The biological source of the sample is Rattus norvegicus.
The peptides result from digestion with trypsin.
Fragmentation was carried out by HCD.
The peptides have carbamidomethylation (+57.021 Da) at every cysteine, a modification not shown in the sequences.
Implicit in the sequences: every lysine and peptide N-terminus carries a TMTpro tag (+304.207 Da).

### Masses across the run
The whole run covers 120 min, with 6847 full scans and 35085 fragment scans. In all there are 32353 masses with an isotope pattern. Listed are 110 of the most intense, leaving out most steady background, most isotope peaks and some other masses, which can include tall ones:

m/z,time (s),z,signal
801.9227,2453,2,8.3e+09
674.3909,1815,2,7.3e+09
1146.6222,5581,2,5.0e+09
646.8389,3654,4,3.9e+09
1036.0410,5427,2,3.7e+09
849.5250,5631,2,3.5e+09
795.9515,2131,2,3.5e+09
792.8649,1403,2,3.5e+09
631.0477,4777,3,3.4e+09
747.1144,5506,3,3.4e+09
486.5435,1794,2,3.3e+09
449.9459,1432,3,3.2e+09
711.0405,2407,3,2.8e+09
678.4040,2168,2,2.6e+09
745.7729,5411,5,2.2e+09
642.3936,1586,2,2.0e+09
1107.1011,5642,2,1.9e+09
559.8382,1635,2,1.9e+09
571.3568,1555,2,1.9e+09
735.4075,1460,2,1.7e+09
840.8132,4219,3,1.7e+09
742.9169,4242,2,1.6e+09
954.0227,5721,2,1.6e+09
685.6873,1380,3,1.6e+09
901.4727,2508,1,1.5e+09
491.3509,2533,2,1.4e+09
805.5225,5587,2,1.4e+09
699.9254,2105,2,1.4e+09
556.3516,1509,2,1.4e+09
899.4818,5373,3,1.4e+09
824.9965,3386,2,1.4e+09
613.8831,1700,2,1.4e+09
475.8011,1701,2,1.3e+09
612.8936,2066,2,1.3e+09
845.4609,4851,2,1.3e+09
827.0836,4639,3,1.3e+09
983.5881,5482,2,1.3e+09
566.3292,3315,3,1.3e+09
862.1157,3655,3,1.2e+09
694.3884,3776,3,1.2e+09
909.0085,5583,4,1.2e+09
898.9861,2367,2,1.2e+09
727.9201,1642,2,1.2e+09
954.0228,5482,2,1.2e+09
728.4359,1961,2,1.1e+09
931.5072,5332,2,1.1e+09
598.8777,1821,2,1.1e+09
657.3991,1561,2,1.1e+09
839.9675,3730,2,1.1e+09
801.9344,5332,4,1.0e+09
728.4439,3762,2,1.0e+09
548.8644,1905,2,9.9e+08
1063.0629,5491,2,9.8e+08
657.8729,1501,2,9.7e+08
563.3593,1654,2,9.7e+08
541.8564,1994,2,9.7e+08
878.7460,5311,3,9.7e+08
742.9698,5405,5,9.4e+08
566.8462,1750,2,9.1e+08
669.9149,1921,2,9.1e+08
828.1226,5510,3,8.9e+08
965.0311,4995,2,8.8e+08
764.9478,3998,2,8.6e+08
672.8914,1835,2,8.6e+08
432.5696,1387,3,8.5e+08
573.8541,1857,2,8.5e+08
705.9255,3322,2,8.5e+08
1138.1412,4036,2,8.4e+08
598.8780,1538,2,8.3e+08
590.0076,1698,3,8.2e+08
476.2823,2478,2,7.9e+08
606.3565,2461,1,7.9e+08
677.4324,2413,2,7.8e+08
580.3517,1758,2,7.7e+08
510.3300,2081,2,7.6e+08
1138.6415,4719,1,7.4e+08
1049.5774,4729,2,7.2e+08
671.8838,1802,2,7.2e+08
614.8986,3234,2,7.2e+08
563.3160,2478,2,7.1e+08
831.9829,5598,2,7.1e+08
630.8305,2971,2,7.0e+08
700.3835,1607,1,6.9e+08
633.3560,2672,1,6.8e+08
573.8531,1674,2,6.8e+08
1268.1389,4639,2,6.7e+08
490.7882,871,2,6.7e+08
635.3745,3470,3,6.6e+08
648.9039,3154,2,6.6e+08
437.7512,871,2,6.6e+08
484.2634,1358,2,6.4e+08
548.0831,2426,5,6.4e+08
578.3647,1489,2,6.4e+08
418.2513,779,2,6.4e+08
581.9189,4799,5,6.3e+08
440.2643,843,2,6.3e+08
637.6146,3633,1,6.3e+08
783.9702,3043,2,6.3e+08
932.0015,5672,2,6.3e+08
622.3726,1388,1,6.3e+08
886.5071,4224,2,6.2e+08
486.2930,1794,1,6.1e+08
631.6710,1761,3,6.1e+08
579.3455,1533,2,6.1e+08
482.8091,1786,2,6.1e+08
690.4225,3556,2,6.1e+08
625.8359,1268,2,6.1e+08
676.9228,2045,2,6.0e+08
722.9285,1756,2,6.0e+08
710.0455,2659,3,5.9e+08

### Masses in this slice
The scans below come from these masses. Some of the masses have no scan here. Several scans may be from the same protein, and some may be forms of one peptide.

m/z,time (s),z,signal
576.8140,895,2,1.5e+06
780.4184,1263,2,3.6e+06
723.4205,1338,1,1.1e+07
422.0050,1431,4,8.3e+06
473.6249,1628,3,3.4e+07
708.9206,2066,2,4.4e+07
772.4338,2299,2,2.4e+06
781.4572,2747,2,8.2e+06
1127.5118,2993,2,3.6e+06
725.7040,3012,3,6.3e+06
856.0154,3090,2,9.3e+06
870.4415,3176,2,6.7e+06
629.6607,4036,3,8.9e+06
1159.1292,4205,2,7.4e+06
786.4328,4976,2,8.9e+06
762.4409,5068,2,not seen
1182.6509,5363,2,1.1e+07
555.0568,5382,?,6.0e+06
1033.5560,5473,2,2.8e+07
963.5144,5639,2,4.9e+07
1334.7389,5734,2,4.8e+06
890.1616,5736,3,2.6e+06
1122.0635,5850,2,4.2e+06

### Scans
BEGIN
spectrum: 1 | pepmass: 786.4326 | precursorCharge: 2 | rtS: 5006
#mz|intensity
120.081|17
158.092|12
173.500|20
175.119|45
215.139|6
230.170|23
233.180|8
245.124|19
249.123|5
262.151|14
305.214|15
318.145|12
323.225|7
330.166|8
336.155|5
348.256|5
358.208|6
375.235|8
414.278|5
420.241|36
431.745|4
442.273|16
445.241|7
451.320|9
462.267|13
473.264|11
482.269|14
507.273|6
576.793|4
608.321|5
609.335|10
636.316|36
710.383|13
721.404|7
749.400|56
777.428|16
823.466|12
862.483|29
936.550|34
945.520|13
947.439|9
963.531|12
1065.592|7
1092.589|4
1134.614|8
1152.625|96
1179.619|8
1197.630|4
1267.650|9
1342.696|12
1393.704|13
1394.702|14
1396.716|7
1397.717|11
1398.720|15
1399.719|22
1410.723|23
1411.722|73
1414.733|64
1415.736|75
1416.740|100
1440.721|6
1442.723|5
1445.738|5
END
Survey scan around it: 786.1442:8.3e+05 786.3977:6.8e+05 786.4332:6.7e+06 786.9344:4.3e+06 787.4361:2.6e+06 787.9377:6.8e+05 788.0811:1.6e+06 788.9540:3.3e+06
Top hit: DSELLTFSLSR
Conf.: very high
Source protein: Sodium/potassium-transporting ATPase subunit beta-1-interacting protein (Nkain4, A0ABK0LQK9)
Matched peaks: 120.081 (imm. F) | 158.092 (y1-NH3) | 175.119 (y1) | 215.139 (internal-LT) | 245.124 (y2-NH3) | 249.123 (internal-TF) | 262.151 (y2) | 305.214 (tag ion) | 318.145 (internal-TFS-H2O) | 330.166 (internal-SEL) | 336.155 (internal-TFS) | 358.208 (y3-NH3) | 375.235 (y3) | 420.241 (b1) | 445.241 (y4-NH3) | 462.267 (y4) | 507.273 (b2) | 608.321 (a3) | 609.335 (y5) | 636.316 (b3) | 710.383 (y6) | 721.404 (a4) | 749.400 (b4) | 777.428 (prec-H2O²⁺) | 823.466 (y7) | 862.483 (b5) | 936.550 (y8) | 945.520 (b6-H2O) | 963.531 (b6) | 1065.592 (y9) | 1092.589 (b7-H2O) | 1134.614 (y10-H2O) | 1152.625 (y10) | 1179.619 (b8-H2O) | 1197.630 (b8)

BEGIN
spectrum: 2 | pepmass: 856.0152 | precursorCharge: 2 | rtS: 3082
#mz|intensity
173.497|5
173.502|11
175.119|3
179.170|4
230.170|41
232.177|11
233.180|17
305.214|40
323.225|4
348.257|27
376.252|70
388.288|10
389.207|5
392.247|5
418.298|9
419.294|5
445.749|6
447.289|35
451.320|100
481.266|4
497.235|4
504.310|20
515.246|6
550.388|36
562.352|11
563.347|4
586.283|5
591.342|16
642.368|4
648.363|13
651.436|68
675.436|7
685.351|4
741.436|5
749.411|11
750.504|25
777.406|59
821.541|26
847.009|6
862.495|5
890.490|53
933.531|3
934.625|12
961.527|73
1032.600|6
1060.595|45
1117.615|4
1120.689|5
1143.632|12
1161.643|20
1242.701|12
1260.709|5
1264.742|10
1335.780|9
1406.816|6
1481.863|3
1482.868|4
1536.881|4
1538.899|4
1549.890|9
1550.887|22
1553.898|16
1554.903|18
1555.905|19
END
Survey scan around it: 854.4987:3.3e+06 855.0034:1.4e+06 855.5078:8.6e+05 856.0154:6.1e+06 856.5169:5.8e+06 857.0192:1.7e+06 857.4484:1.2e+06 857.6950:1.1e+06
Top hit: AAGSGELAVTVK
Conf.: very high
Source protein: Filamin B (Flnb, A0A0G2JXT8)
Matched peaks: 305.214 (tag ion) | 348.257 (a1) | 376.252 (b1) | 419.294 (a2) | 447.289 (b2) | 451.320 (y1) | 504.310 (b3) | 550.388 (y2) | 563.347 (a4) | 591.342 (b4) | 648.363 (b5) | 651.436 (y3) | 749.411 (a6) | 750.504 (y4) | 777.406 (b6) | 821.541 (y5) | 847.009 (prec-H2O²⁺) | 862.495 (a7) | 890.490 (b7) | 933.531 (a8) | 934.625 (y6) | 961.527 (b8) | 1032.600 (a9) | 1060.595 (b9) | 1120.689 (y8) | 1143.632 (b10-H2O) | 1161.643 (b10) | 1242.701 (b11-H2O) | 1260.709 (b11) | 1264.742 (y10) | 1335.780 (y11)

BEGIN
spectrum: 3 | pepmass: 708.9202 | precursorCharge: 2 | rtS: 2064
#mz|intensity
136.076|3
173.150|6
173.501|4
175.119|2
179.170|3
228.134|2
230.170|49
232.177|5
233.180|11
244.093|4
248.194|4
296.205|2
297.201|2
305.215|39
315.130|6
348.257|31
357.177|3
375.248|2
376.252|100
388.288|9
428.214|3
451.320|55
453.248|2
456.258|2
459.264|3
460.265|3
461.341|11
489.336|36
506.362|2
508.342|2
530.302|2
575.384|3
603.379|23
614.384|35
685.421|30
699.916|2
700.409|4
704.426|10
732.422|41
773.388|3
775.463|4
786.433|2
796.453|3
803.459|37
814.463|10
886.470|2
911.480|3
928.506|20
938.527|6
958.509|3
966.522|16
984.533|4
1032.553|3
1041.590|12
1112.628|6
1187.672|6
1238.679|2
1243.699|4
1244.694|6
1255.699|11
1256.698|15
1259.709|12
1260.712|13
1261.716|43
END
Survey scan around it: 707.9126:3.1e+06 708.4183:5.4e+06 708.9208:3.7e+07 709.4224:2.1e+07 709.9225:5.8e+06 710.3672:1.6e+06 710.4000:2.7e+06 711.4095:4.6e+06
Top hit: AINEAYK
Conf.: very high
Source protein: Annexin A6 (Anxa6, P48037)
Matched peaks: 136.076 (imm. Y) | 228.134 (internal-IN) | 244.093 (internal-NE) | 305.215 (tag ion) | 315.130 (internal-NEA) | 348.257 (a1) | 357.177 (internal-INE) | 376.252 (b1) | 428.214 (internal-INEA) | 451.320 (y1) | 461.341 (a2) | 489.336 (b2) | 575.384 (a3) | 603.379 (b3) | 614.384 (y2) | 685.421 (y3) | 699.916 (prec-H2O²⁺) | 700.409 (prec-NH3²⁺) | 704.426 (a4) | 732.422 (b4) | 775.463 (a5) | 786.433 (b5-NH3) | 796.453 (y4-H2O) | 803.459 (b5) | 814.463 (y4) | 911.480 (y5-NH3) | 928.506 (y5) | 938.527 (a6) | 966.522 (b6) | 1041.590 (y6)

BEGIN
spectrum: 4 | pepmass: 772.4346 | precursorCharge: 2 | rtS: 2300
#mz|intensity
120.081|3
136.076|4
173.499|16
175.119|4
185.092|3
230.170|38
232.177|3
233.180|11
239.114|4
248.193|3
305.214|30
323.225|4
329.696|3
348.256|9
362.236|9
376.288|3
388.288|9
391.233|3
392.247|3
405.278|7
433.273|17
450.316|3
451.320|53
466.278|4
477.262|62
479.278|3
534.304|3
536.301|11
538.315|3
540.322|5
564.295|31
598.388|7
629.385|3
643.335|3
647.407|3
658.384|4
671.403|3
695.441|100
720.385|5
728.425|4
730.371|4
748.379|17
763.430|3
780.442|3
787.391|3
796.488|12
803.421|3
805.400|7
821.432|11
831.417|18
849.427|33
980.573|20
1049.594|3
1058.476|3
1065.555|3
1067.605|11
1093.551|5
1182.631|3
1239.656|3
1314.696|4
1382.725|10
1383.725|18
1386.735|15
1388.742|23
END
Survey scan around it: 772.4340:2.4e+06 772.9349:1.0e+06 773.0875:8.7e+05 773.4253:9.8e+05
Top hit: GDSPSTPFK
Conf.: very high
Source protein: protein-serine/threonine phosphatase (Ssh2, A0ABK0L091)
Matched peaks: 120.081 (imm. F) | 185.092 (internal-SP) | 305.214 (tag ion) | 362.236 (b1) | 451.320 (y1) | 477.262 (b2) | 534.304 (y7²⁺) | 536.301 (a3) | 564.295 (b3) | 598.388 (y2) | 643.335 (b4-H2O) | 695.441 (y3) | 720.385 (a5) | 730.371 (b5-H2O) | 748.379 (b5) | 763.430 (prec-H2O²⁺) | 796.488 (y4) | 821.432 (a6) | 831.417 (b6-H2O) | 849.427 (b6) | 980.573 (y6) | 1049.594 (y7-H2O) | 1065.555 (a8) | 1067.605 (y7) | 1093.551 (b8) | 1182.631 (y8)

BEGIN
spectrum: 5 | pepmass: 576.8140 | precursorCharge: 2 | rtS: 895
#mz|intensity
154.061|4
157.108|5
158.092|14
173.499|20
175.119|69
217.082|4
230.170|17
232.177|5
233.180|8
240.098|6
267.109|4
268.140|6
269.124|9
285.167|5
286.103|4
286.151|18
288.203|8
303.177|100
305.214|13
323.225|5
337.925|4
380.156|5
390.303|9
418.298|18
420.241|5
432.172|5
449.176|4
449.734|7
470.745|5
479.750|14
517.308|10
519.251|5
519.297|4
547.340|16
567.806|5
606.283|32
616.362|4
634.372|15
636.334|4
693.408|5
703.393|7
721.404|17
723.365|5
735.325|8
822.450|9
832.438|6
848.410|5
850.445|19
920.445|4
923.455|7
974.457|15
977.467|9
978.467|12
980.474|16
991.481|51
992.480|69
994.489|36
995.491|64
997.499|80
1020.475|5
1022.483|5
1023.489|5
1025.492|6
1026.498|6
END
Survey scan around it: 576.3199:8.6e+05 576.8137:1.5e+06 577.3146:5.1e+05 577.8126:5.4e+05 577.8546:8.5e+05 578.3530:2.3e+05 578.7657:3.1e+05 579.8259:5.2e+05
Top hit: LESSEQR
Conf.: very high
Source protein: Phosphatase and actin regulator 1 (Phactr1, P62024)
Matched peaks: 157.108 (y1-H2O) | 158.092 (y1-NH3) | 175.119 (y1) | 285.167 (y2-H2O) | 286.151 (y2-NH3) | 303.177 (y2) | 305.214 (tag ion) | 390.303 (a1) | 418.298 (b1) | 432.172 (internal-SSEQ) | 519.251 (y4) | 547.340 (b2) | 567.806 (prec-H2O²⁺) | 606.283 (y5) | 616.362 (b3-H2O) | 634.372 (b3) | 693.408 (a4) | 703.393 (b4-H2O) | 721.404 (b4) | 735.325 (y6) | 822.450 (a5) | 832.438 (b5-H2O) | 850.445 (b5)

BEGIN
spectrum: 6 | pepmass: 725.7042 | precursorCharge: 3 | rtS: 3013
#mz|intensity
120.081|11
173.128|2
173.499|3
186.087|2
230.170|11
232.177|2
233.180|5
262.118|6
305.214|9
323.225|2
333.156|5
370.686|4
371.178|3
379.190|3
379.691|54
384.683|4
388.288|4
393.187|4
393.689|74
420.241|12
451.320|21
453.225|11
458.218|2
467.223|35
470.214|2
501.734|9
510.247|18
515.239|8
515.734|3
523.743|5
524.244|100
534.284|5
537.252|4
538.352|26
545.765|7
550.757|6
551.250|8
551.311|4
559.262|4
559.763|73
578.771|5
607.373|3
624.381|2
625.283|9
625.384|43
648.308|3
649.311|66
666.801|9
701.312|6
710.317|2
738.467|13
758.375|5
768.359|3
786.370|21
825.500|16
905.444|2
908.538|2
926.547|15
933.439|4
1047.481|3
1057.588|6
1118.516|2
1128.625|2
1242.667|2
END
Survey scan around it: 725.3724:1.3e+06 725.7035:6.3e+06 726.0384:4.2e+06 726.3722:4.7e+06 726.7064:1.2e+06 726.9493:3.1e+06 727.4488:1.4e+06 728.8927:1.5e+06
Top hit: DNDHFNAMTSLSSK
Conf.: very high
Source protein: Vacuolar protein sorting 13 homolog A (Vps13a, A0ABK0LDG7)
Matched peaks: 120.081 (imm. F) | 186.087 (internal-NA) | 262.118 (internal-FN) | 305.214 (tag ion) | 333.156 (internal-FNA) | 384.683 (b4-H2O²⁺) | 393.689 (b4²⁺) | 420.241 (b1) | 451.320 (y1) | 458.218 (b5-H2O²⁺) | 467.223 (b5²⁺) | 470.214 (internal-HFNA) | 515.239 (b6-H2O²⁺) | 515.734 (b6-NH3²⁺) | 524.244 (b6²⁺) | 534.284 (b2) | 538.352 (y2) | 550.757 (b7-H2O²⁺) | 551.250 (b7-NH3²⁺) | 559.763 (b7²⁺) | 607.373 (y3-H2O) | 625.283 (b8²⁺) | 625.384 (y3) | 649.311 (b3) | 666.801 (b9-H2O²⁺) | 710.317 (b10-H2O²⁺) | 738.467 (y4) | 758.375 (a4) | 768.359 (b4-H2O) | 786.370 (b4) | 825.500 (y5) | 905.444 (a5) | 908.538 (y6-H2O) | 926.547 (y6) | 933.439 (b5) | 1047.481 (b6) | 1057.588 (y7) | 1118.516 (b7) | 1128.625 (y8) | 1242.667 (y9)

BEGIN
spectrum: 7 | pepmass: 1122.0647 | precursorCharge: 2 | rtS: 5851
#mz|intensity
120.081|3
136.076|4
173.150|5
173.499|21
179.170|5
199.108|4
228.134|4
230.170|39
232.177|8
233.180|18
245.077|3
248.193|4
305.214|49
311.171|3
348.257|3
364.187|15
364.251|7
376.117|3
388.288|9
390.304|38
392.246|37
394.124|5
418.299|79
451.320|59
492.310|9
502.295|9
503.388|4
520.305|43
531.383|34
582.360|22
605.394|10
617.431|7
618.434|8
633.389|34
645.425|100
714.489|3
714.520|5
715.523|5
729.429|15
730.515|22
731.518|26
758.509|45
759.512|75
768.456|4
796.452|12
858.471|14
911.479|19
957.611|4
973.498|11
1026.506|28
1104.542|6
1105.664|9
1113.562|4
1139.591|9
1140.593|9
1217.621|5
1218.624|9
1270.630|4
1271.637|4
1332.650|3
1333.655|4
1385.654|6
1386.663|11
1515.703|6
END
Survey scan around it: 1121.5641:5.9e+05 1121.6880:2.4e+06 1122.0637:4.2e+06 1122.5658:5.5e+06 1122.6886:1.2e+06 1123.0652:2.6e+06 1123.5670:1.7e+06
Top hit: SQLYDDLMDEFMK
Conf.: very high
Source protein: Malic enzyme (Me2, A0A0G2K502)
Matched peaks: 120.081 (imm. F) | 136.076 (imm. Y) | 305.214 (tag ion) | 364.251 (a1) | 376.117 (internal-MDE) | 392.246 (b1) | 394.124 (internal-YDD) | 451.320 (y1) | 492.310 (a2) | 502.295 (b2-H2O) | 520.305 (b2) | 582.360 (y2) | 605.394 (a3) | 633.389 (b3) | 729.429 (y3) | 768.456 (a4) | 796.452 (b4) | 858.471 (y4) | 911.479 (b5) | 973.498 (y5) | 1026.506 (b6) | 1104.542 (y6) | 1139.591 (b7) | 1140.593 (b7 isotope) | 1217.621 (y7) | 1270.630 (b8) | 1271.637 (b8 isotope) | 1332.650 (y8) | 1333.655 (y8 isotope) | 1385.654 (b9)

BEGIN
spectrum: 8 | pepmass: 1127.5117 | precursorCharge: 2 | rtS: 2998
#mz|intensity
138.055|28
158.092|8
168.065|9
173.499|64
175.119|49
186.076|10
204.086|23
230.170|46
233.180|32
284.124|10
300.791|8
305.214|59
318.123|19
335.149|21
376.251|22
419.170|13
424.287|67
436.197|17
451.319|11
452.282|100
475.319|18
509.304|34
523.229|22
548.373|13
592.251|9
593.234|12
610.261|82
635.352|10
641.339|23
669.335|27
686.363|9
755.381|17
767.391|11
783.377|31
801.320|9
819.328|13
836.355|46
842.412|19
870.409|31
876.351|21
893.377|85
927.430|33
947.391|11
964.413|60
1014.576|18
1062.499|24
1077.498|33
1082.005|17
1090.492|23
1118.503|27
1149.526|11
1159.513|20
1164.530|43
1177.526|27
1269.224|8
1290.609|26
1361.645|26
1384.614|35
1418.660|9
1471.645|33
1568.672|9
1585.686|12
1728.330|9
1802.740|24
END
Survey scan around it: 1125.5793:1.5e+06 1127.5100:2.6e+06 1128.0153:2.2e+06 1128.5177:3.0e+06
Top hit: FGCNSGYSLAGPESSTCR
Conf.: very high
Source protein: Sushi domain containing 2 (Susd2, A0A0G2K0Q8)
Matched peaks: 158.092 (y1-NH3) | 175.119 (y1) | 284.124 (internal-GPE) | 305.214 (tag ion) | 318.123 (y2-NH3) | 335.149 (y2) | 419.170 (y3-NH3) | 424.287 (a1) | 436.197 (y3) | 452.282 (b1) | 509.304 (b2) | 523.229 (y4) | 592.251 (y5-H2O) | 593.234 (y5-NH3) | 610.261 (y5) | 641.339 (a3) | 669.335 (b3) | 755.381 (a4) | 783.377 (b4) | 819.328 (y7-NH3) | 836.355 (y7) | 842.412 (a5) | 870.409 (b5) | 876.351 (y8-NH3) | 893.377 (y8) | 927.430 (b6) | 947.391 (y9-NH3) | 964.413 (y9) | 1062.499 (a7) | 1077.498 (y10) | 1090.492 (b7) | 1118.503 (prec-H2O²⁺) | 1149.526 (a8) | 1159.513 (b8-H2O) | 1164.530 (y11) | 1177.526 (b8) | 1290.609 (b9) | 1361.645 (b10) | 1384.614 (y13) | 1418.660 (b11) | 1471.645 (y14) | 1568.672 (y15-NH3) | 1585.686 (y15) | 1802.740 (y17)

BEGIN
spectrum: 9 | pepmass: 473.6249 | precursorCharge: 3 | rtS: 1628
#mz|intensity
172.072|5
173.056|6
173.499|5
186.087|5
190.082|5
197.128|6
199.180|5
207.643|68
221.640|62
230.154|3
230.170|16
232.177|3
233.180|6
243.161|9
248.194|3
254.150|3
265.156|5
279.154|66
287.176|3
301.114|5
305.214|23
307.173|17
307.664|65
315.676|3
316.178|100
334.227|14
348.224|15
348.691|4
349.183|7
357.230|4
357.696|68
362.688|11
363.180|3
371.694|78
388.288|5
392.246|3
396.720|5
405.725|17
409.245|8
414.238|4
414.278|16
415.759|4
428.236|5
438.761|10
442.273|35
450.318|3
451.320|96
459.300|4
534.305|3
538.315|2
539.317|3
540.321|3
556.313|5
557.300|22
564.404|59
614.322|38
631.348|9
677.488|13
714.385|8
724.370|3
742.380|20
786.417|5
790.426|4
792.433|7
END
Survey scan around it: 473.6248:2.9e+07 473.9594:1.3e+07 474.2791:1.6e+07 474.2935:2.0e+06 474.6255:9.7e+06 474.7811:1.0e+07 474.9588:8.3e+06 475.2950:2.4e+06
Top hit: HDGQLLK
Conf.: very high
Source protein: Vacuolar protein sorting 13 homolog A (Vps13a, A0ABK0LDG7)
Matched peaks: 173.056 (internal-DG) | 186.087 (internal-GQ) | 221.640 (b1²⁺) | 279.154 (b2²⁺) | 301.114 (internal-DGQ) | 305.214 (tag ion) | 307.664 (b3²⁺) | 362.688 (b4-H2O²⁺) | 363.180 (b4-NH3²⁺) | 371.694 (b4²⁺) | 414.278 (a1) | 428.236 (b5²⁺) | 442.273 (b1) | 451.320 (y1) | 557.300 (b2) | 564.404 (y2) | 614.322 (b3) | 677.488 (y3) | 714.385 (a4) | 724.370 (b4-H2O) | 742.380 (b4)

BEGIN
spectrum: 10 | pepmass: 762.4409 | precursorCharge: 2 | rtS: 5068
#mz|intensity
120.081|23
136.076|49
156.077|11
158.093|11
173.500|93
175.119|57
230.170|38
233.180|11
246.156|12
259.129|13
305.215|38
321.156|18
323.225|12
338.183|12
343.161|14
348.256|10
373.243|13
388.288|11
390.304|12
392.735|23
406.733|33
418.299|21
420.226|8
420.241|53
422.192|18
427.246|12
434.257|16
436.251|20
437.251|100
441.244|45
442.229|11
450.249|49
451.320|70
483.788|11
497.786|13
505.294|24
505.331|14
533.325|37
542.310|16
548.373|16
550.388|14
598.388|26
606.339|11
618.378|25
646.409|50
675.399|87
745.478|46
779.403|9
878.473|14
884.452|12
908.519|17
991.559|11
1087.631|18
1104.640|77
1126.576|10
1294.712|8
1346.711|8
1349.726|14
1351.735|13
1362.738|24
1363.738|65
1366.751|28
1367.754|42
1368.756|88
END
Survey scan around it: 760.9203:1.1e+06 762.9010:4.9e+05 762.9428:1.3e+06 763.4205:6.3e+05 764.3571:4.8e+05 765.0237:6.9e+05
Top hit: DLIVLNDVYR
Conf.: very high
Source protein: Aminopeptidase N (Anpep, P15684)
Matched peaks: 136.076 (imm. Y) | 158.093 (y1-NH3) | 175.119 (y1) | 305.215 (tag ion) | 321.156 (y2-NH3) | 338.183 (y2) | 343.161 (internal-LND) | 420.226 (y3-NH3) | 420.241 (b1) | 437.251 (y3) | 442.229 (internal-VLND) | 505.331 (a2) | 533.325 (b2) | 646.409 (b3) | 745.478 (b4) | 779.403 (y6) | 878.473 (y7) | 991.559 (y8) | 1087.631 (b7) | 1104.640 (y9)

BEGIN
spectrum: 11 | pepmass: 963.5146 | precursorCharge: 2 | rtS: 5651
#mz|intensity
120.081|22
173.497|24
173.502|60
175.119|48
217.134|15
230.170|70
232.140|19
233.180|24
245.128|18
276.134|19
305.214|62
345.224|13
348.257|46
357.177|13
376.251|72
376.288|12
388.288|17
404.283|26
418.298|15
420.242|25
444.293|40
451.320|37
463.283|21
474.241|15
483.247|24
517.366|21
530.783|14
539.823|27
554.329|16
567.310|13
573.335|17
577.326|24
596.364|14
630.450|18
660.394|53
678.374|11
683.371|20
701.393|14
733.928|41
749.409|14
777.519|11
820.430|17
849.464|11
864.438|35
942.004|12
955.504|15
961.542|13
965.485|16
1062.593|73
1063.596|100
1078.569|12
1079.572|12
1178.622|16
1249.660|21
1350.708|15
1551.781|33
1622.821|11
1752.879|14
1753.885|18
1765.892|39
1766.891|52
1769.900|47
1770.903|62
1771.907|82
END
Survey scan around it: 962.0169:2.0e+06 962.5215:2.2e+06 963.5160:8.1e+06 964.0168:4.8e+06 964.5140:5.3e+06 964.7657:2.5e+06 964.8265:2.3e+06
Top hit: ASNTADTLFQEVLGR
Conf.: very high
Source protein: Exocyst complex component 2 (Exoc2, O54921)
Matched peaks: 120.081 (imm. F) | 175.119 (y1) | 232.140 (y2) | 305.214 (tag ion) | 345.224 (y3) | 348.257 (a1) | 357.177 (internal-QEV) | 376.251 (b1) | 444.293 (y4) | 463.283 (b2) | 573.335 (y5) | 577.326 (b3) | 678.374 (b4) | 701.393 (y6) | 749.409 (b5) | 864.438 (b6) | 961.542 (y8) | 965.485 (b7) | 1062.593 (y9) | 1078.569 (b8) | 1079.572 (b8 isotope)

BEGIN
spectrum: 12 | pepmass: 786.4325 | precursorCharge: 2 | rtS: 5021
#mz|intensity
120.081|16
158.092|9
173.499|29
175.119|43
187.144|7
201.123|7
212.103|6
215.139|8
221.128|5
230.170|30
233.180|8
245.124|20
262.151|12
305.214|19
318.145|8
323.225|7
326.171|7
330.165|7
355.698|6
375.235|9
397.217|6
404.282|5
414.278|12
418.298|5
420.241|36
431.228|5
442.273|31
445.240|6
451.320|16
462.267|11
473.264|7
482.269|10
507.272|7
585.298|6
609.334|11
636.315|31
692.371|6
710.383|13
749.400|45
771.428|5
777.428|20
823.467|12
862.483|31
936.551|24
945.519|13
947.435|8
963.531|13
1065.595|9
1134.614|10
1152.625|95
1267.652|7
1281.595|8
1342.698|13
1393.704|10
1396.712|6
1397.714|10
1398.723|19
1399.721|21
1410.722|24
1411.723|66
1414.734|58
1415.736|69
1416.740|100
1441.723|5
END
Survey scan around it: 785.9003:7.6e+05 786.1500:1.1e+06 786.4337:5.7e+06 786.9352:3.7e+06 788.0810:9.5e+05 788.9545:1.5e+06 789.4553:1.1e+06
The same precursor as scan 1 and at about the same time. Shared peaks include scan 1's y3, y4, y5, y6, y7, y8, y9 and y10.
Top hit: DSELLTFSLSR
Conf.: very high
Source protein: Sodium/potassium-transporting ATPase subunit beta-1-interacting protein (Nkain4, A0ABK0LQK9)
Matched peaks: 120.081 (imm. F) | 158.092 (y1-NH3) | 175.119 (y1) | 187.144 (internal-LT-CO) | 201.123 (internal-SL) | 215.139 (internal-LT) | 245.124 (y2-NH3) | 262.151 (y2) | 305.214 (tag ion) | 330.165 (internal-SEL) | 355.698 (y6²⁺) | 375.235 (y3) | 420.241 (b1) | 445.240 (y4-NH3) | 462.267 (y4) | 507.272 (b2) | 609.334 (y5) | 636.315 (b3) | 692.371 (y6-H2O) | 710.383 (y6) | 749.400 (b4) | 777.428 (prec-H2O²⁺) | 823.467 (y7) | 862.483 (b5) | 936.551 (y8) | 945.519 (b6-H2O) | 963.531 (b6) | 1065.595 (y9) | 1134.614 (y10-H2O) | 1152.625 (y10)

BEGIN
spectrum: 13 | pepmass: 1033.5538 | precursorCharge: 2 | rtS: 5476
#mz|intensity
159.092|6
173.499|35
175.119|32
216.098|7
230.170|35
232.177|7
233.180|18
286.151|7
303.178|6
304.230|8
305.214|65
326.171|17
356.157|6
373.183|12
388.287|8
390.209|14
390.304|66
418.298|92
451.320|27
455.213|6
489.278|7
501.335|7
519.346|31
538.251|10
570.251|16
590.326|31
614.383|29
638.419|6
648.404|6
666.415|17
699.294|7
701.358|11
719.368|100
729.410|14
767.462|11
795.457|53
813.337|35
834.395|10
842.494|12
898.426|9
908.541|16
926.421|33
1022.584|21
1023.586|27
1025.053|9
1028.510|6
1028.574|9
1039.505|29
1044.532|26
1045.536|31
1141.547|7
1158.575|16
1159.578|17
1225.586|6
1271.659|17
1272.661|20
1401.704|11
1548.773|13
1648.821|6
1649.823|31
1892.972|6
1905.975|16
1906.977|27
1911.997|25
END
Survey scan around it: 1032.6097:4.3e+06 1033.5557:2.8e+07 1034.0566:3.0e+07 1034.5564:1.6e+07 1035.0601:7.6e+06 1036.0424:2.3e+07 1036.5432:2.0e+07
Top hit: ITFEINPLDETVSQR
Conf.: very high
Source protein: Vacuolar protein sorting 13 homolog A (Vps13a, A0ABK0LDG7)
Matched peaks: 175.119 (y1) | 216.098 (internal-SQ) | 286.151 (y2-NH3) | 303.178 (y2) | 305.214 (tag ion) | 326.171 (internal-PLD) | 373.183 (y3-NH3) | 390.209 (y3) | 390.304 (a1) | 418.298 (b1) | 455.213 (internal-PLDE) | 489.278 (y4) | 501.335 (b2-H2O) | 519.346 (b2) | 590.326 (y5) | 638.419 (a3) | 648.404 (b3-H2O) | 666.415 (b3) | 701.358 (y6-H2O) | 719.368 (y6) | 767.462 (a4) | 795.457 (b4) | 834.395 (y7) | 908.541 (b5) | 1022.584 (b6) | 1025.053 (prec-NH3²⁺) | 1044.532 (y9) | 1045.536 (y9 isotope) | 1141.547 (y10-NH3) | 1158.575 (y10) | 1159.578 (y10 isotope) | 1271.659 (y11) | 1272.661 (y11 isotope) | 1648.821 (y14)

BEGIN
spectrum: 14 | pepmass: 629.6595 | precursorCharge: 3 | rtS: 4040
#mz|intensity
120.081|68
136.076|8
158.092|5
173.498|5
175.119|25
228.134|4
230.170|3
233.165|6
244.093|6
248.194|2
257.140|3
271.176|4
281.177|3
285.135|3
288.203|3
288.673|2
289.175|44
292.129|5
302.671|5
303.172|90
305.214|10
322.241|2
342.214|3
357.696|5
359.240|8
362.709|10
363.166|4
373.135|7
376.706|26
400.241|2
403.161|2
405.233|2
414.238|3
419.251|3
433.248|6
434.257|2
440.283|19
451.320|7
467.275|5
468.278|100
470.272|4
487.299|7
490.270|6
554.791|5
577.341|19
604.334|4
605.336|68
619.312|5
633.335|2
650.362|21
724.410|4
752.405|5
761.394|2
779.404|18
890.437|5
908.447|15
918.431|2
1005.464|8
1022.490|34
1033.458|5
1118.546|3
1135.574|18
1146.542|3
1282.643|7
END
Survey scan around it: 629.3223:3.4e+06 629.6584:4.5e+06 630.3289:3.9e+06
Top hit: YHFLNEEYQALR
Conf.: very high
Source protein: Coiled-coil domain containing 136 (Ccdc136, D4AAR7)
Matched peaks: 120.081 (imm. F) | 136.076 (imm. Y) | 158.092 (y1-NH3) | 175.119 (y1) | 228.134 (internal-LN) | 244.093 (internal-NE) | 257.140 (internal-HF-CO) | 271.176 (y2-NH3) | 285.135 (internal-HF) | 288.203 (y2) | 292.129 (internal-YQ) | 303.172 (b2²⁺) | 305.214 (tag ion) | 342.214 (y3-NH3) | 359.240 (y3) | 363.166 (internal-YQA) | 373.135 (internal-NEE) | 376.706 (b3²⁺) | 433.248 (b4²⁺) | 440.283 (a1) | 468.278 (b1) | 470.272 (y4-NH3) | 487.299 (y4) | 490.270 (b5²⁺) | 554.791 (b6²⁺) | 577.341 (a2) | 605.336 (b2) | 619.312 (b7²⁺) | 633.335 (y5-NH3) | 650.362 (y5) | 724.410 (a3) | 752.405 (b3) | 761.394 (y6-H2O) | 779.404 (y6) | 890.437 (y7-H2O) | 908.447 (y7) | 1005.464 (y8-NH3) | 1022.490 (y8) | 1118.546 (y9-NH3) | 1135.574 (y9) | 1282.643 (y10)

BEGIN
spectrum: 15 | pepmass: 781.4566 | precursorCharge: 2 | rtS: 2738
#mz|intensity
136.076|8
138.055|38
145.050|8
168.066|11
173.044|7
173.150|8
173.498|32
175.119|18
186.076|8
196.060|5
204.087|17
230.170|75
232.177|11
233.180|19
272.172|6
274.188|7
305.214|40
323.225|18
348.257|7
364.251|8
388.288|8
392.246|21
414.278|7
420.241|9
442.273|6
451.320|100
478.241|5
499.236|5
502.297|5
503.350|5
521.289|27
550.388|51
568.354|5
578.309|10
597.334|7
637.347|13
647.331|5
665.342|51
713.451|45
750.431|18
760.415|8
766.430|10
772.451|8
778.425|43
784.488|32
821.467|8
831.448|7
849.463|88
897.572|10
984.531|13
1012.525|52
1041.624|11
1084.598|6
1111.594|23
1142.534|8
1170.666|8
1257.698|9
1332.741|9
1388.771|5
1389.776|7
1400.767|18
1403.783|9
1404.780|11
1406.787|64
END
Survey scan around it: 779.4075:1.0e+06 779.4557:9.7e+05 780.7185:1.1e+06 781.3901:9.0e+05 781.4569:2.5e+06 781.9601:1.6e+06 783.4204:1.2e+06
Top hit: SEGSLAYVK
Conf.: very high
Source protein: Exocyst complex component 2 (Exoc2, O54921)
Matched peaks: 136.076 (imm. Y) | 305.214 (tag ion) | 364.251 (a1) | 392.246 (b1) | 451.320 (y1) | 521.289 (b2) | 550.388 (y2) | 578.309 (b3) | 637.347 (a4) | 647.331 (b4-H2O) | 665.342 (b4) | 713.451 (y3) | 750.431 (a5) | 760.415 (b5-H2O) | 772.451 (prec-H2O²⁺) | 778.425 (b5) | 784.488 (y4) | 821.467 (a6) | 831.448 (b6-H2O) | 849.463 (b6) | 897.572 (y5) | 984.531 (a7) | 1012.525 (b7) | 1041.624 (y7) | 1111.594 (b8) | 1170.666 (y8)

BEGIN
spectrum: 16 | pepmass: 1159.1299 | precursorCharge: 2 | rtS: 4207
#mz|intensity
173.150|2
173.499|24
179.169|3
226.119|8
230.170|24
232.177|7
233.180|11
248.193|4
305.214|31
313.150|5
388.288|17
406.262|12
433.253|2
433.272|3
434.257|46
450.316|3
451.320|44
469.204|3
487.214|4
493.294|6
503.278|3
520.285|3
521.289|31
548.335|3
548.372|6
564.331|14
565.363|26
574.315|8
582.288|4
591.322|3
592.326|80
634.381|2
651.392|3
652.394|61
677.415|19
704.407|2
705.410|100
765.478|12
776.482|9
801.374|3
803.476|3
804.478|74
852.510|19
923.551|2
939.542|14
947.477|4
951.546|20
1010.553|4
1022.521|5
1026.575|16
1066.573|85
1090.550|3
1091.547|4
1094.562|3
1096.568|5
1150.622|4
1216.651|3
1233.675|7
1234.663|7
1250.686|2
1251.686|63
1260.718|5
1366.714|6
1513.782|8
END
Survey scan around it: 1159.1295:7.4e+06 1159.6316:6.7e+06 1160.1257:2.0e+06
Top hit: ESALVFDPQSSSISNK
Conf.: very high
Source protein: Aminopeptidase N (Anpep, P15684)
Matched peaks: 226.119 (internal-PQ) | 305.214 (tag ion) | 313.150 (internal-PQS) | 406.262 (a1) | 434.257 (b1) | 451.320 (y1) | 487.214 (internal-PQSSS) | 493.294 (a2) | 503.278 (b2-H2O) | 521.289 (b2) | 548.335 (y2-NH3) | 564.331 (a3) | 565.363 (y2) | 574.315 (b3-H2O) | 592.326 (b3) | 634.381 (y3-H2O) | 652.394 (y3) | 677.415 (a4) | 705.410 (b4) | 765.478 (y4) | 776.482 (a5) | 804.478 (b5) | 852.510 (y5) | 923.551 (a6) | 939.542 (y6) | 951.546 (b6) | 1026.575 (y7) | 1066.573 (b7) | 1150.622 (prec-NH3²⁺) | 1233.675 (y9-H2O) | 1234.663 (y9-NH3) | 1251.686 (y9) | 1366.714 (y10) | 1513.782 (y11)

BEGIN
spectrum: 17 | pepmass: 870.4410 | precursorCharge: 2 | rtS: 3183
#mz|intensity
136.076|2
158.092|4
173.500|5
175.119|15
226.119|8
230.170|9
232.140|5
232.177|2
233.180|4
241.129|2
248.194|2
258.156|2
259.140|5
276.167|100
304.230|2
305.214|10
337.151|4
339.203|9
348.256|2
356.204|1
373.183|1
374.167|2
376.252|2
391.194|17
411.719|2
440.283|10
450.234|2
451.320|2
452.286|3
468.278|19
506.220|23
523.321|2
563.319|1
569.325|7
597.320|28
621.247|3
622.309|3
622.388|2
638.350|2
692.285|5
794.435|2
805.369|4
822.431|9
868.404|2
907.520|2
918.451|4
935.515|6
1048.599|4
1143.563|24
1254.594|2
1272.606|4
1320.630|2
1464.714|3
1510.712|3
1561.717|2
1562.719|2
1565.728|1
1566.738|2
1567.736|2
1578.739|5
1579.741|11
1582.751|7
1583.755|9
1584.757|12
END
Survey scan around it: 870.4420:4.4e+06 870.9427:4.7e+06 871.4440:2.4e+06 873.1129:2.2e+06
Top hit: YEPQLLADDDTR
Conf.: very high
Source protein: Protein C1orf43 homolog (Q5XII8)
Matched peaks: 136.076 (imm. Y) | 158.092 (y1-NH3) | 175.119 (y1) | 226.119 (internal-PQ) | 258.156 (y2-H2O) | 259.140 (y2-NH3) | 276.167 (y2) | 305.214 (tag ion) | 339.203 (internal-PQL) | 373.183 (y3-H2O) | 374.167 (y3-NH3) | 391.194 (y3) | 440.283 (a1) | 452.286 (internal-PQLL) | 468.278 (b1) | 506.220 (y4) | 523.321 (internal-PQLLA) | 569.325 (a2) | 597.320 (b2) | 621.247 (y5) | 638.350 (internal-PQLLAD) | 692.285 (y6) | 794.435 (a4) | 805.369 (y7) | 822.431 (b4) | 907.520 (a5) | 918.451 (y8) | 935.515 (b5) | 1048.599 (b6) | 1143.563 (y10) | 1254.594 (y11-H2O) | 1272.606 (y11) | 1464.714 (b10)

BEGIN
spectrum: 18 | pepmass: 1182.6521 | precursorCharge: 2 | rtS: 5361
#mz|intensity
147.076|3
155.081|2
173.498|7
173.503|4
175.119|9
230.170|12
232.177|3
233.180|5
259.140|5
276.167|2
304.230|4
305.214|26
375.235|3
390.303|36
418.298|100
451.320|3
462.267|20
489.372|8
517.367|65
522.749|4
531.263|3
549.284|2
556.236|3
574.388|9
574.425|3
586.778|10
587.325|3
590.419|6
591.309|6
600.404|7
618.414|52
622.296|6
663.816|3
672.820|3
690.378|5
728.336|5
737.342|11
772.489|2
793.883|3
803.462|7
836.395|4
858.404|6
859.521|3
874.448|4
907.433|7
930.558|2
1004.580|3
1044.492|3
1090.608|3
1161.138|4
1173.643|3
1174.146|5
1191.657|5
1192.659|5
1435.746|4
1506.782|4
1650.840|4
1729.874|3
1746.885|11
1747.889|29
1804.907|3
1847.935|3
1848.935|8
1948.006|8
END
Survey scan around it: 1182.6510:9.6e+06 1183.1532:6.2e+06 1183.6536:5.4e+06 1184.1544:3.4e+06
Top hit: LVTPGSANETSSILVESVTR
Conf.: very high
Source protein: Filamin B (Flnb, A0A0G2JXT8)
Matched peaks: 155.081 (internal-PG) | 175.119 (y1) | 259.140 (y2-NH3) | 276.167 (y2) | 305.214 (tag ion) | 375.235 (y3) | 390.303 (a1) | 418.298 (b1) | 462.267 (y4) | 489.372 (a2) | 517.367 (b2) | 556.236 (internal-PGSANE) | 587.325 (y11-H2O²⁺) | 590.419 (a3) | 591.309 (y5) | 600.404 (b3-H2O) | 618.414 (b3) | 690.378 (y6) | 772.489 (b5) | 803.462 (y7) | 859.521 (b6) | 930.558 (b7) | 1090.608 (y10) | 1173.643 (b9) | 1174.146 (prec-NH3²⁺) | 1191.657 (y11) | 1192.659 (y11 isotope) | 1729.874 (y17-NH3) | 1746.885 (y17) | 1847.935 (y18)

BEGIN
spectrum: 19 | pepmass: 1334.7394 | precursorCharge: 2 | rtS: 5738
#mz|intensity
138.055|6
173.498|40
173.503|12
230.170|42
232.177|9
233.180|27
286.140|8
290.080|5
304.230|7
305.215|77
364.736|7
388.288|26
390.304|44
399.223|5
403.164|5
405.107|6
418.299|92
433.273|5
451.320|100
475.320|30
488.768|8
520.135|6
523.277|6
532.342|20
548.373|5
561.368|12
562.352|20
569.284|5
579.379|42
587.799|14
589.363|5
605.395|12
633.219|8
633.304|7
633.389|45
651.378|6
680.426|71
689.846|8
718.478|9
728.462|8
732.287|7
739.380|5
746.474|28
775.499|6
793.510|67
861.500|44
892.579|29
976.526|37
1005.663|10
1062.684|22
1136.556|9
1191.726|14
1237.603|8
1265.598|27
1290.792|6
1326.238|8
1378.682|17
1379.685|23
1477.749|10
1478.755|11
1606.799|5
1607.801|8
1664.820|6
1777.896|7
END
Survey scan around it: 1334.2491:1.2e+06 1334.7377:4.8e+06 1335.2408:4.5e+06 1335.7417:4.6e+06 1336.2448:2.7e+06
Top hit: LGGTIDDCELVEGLVLTQK
Conf.: very high
Source protein: T-complex protein 1 subunit delta (Cct4, Q7TPB1)
Matched peaks: 286.140 (internal-VEG) | 290.080 (internal-CE) | 305.215 (tag ion) | 390.304 (a1) | 399.223 (internal-LVEG) | 403.164 (internal-CEL) | 405.107 (internal-DCE) | 418.299 (b1) | 451.320 (y1) | 475.320 (b2) | 520.135 (internal-DDCE) | 532.342 (b3) | 561.368 (y2-H2O) | 562.352 (y2-NH3) | 579.379 (y2) | 605.395 (a4) | 633.389 (b4) | 680.426 (y3) | 718.478 (a5) | 728.462 (b5-H2O) | 746.474 (b5) | 775.499 (y4-H2O) | 793.510 (y4) | 861.500 (b6) | 892.579 (y5) | 976.526 (b7) | 1005.663 (y6) | 1062.684 (y7) | 1136.556 (b8) | 1191.726 (y8) | 1237.603 (a9) | 1265.598 (b9) | 1290.792 (y9) | 1326.238 (prec-NH3²⁺) | 1378.682 (b10) | 1379.685 (b10 isotope) | 1477.749 (b11) | 1478.755 (b11 isotope) | 1606.799 (b12) | 1607.801 (b12 isotope)

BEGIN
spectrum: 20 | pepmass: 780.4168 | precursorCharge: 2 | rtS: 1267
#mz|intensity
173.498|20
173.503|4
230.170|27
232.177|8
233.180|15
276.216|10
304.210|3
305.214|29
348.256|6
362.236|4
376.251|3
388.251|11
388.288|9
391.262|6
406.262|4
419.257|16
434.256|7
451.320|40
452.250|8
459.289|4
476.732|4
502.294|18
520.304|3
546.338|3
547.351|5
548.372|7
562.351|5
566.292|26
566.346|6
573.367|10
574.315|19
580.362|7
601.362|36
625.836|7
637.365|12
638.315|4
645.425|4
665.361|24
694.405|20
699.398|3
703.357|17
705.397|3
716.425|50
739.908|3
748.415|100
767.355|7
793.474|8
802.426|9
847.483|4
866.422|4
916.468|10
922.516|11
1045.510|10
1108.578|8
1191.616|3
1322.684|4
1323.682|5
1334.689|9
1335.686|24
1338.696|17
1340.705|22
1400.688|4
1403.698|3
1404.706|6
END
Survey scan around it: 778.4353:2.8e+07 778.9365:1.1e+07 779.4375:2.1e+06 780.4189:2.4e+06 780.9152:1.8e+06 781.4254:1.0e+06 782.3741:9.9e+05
Top hit: M[+15.9949]ADEVNEK
Conf.: very high
Source protein: Caveolin-1 (Cav1, P41350)
Matched peaks: 305.214 (tag ion) | 451.320 (y1) | 452.250 (b1) | 459.289 (b2-CH4SO) | 562.351 (y2-H2O) | 574.315 (b3-CH4SO) | 580.362 (y2) | 638.315 (b3) | 694.405 (y3) | 703.357 (b4-CH4SO) | 748.415 (prec-CH4SO²⁺) | 767.355 (b4) | 793.474 (y4) | 802.426 (b5-CH4SO) | 866.422 (b5) | 916.468 (b6-CH4SO) | 922.516 (y5) | 1045.510 (b7-CH4SO) | 1108.578 (y7)

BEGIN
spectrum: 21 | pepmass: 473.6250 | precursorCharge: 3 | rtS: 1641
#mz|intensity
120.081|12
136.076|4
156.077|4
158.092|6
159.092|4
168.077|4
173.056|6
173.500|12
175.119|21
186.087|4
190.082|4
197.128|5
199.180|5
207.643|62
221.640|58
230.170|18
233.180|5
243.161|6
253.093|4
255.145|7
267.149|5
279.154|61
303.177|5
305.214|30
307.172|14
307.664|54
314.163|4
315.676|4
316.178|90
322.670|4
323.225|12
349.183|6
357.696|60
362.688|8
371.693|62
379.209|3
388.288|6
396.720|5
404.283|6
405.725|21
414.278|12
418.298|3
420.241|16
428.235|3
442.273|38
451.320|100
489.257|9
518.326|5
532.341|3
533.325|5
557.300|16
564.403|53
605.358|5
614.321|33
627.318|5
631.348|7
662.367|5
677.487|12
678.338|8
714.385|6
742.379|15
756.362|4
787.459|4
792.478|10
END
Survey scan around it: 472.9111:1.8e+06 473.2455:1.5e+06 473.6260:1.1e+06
Same precursor as scan 9 and at about the same time. Recurring here: that scan's b3, b3²⁺, b4, b4²⁺, b5²⁺, y1, y2 and y3.
Top hit: HDGQLLK
Conf.: very high
Source protein: Vacuolar protein sorting 13 homolog A (Vps13a, A0ABK0LDG7)
Matched peaks: 158.092 (internal-GQ-CO) | 173.056 (internal-DG) | 186.087 (internal-GQ) | 221.640 (b1²⁺) | 279.154 (b2²⁺) | 305.214 (tag ion) | 307.664 (b3²⁺) | 362.688 (b4-H2O²⁺) | 371.693 (b4²⁺) | 414.278 (a1) | 428.235 (b5²⁺) | 442.273 (b1) | 451.320 (y1) | 557.300 (b2) | 564.403 (y2) | 614.321 (b3) | 677.487 (y3) | 714.385 (a4) | 742.379 (b4)

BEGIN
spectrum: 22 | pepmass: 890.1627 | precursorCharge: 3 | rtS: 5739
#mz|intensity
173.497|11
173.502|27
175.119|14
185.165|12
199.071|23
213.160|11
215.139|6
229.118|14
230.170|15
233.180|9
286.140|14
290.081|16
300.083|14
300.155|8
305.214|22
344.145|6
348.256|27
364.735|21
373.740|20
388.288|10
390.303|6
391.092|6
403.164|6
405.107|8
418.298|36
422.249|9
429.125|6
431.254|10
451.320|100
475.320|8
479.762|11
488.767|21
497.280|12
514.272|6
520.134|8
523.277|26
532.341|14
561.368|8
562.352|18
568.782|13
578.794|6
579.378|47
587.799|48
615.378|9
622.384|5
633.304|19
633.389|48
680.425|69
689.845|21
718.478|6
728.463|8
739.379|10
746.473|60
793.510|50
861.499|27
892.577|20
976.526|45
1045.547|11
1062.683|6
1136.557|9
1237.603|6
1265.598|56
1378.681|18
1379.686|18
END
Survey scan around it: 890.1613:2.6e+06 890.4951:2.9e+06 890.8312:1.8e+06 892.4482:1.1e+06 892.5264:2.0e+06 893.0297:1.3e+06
Same neutral mass as scan 19, in a different charge state and at about the same time. The peaks in common include that scan's b9, b10, y1, y2, y3, y4, y5 and y7.
Top hit: LGGTIDDCELVEGLVLTQK
Conf.: very high
Source protein: T-complex protein 1 subunit delta (Cct4, Q7TPB1)
Matched peaks: 185.165 (internal-LV-CO) | 213.160 (internal-LV) | 215.139 (internal-TI) | 229.118 (internal-ID) | 286.140 (internal-VEG) | 290.081 (internal-CE) | 300.155 (internal-EGL) | 305.214 (tag ion) | 344.145 (internal-IDD) | 390.303 (a1) | 391.092 (internal-DDC) | 403.164 (internal-CEL) | 405.107 (internal-DCE) | 418.298 (b1) | 451.320 (y1) | 475.320 (b2) | 520.134 (internal-DDCE) | 532.341 (b3) | 561.368 (y2-H2O) | 562.352 (y2-NH3) | 579.378 (y2) | 615.378 (b4-H2O) | 633.389 (b4) | 680.425 (y3) | 718.478 (a5) | 728.463 (b5-H2O) | 746.473 (b5) | 793.510 (y4) | 861.499 (b6) | 892.577 (y5) | 976.526 (b7) | 1062.683 (y7) | 1136.557 (b8) | 1237.603 (a9) | 1265.598 (b9) | 1378.681 (b10) | 1379.686 (b10 isotope)

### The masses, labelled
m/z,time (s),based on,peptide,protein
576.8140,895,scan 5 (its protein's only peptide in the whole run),LESSEQR,Phactr1 (rests on one peptide)
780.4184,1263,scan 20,M[+15.9949]ADEVNEK,Cav1
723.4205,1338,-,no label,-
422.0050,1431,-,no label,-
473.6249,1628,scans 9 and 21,HDGQLLK,Vps13a
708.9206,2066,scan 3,AINEAYK,Anxa6
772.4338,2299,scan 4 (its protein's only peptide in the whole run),GDSPSTPFK,Ssh2 (rests on one peptide)
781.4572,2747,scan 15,SEGSLAYVK,Exoc2
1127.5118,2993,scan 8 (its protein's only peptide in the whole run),FGCNSGYSLAGPESSTCR,Susd2 (rests on one peptide)
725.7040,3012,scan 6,DNDHFNAMTSLSSK,Vps13a
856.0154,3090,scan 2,AAGSGELAVTVK,Flnb
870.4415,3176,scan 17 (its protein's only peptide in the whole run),YEPQLLADDDTR,Protein C1orf43 homolog (Q5XII8) (rests on one peptide)
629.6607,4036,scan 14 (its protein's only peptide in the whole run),YHFLNEEYQALR,Ccdc136 (rests on one peptide)
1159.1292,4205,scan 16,ESALVFDPQSSSISNK,Anpep
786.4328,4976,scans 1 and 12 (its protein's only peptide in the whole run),DSELLTFSLSR,Nkain4 (rests on one peptide)
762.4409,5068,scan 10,DLIVLNDVYR,Anpep
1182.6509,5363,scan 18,LVTPGSANETSSILVESVTR,Flnb
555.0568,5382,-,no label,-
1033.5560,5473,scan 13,ITFEINPLDETVSQR,Vps13a
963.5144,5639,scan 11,ASNTADTLFQEVLGR,Exoc2
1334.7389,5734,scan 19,LGGTIDDCELVEGLVLTQK,Cct4
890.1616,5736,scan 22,LGGTIDDCELVEGLVLTQK,Cct4
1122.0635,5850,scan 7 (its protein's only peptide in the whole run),SQLYDDLMDEFMK,Me2 (rests on one peptide)

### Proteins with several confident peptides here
- Scans 2 and 18: 2 peptides of Filamin B (Flnb, A0A0G2JXT8). These scans cover residues 481-492 and 2476-2495 of its 2602 residues.
- Scans 6, 9, 13 and 21: 3 peptides of Vacuolar protein sorting 13 homolog A (Vps13a, A0ABK0LDG7). These scans cover residues 565-579, 1917-1930 and 2051-2057 of its 3078 residues.
- Scans 10 and 16: 2 peptides of Aminopeptidase N (Anpep, P15684). These scans cover residues 363-378 and 432-441 of its 965 residues.
- Scans 11 and 15: 2 peptides of Exocyst complex component 2 (Exoc2, O54921). These scans cover residues 198-206 and 249-263 of its 924 residues.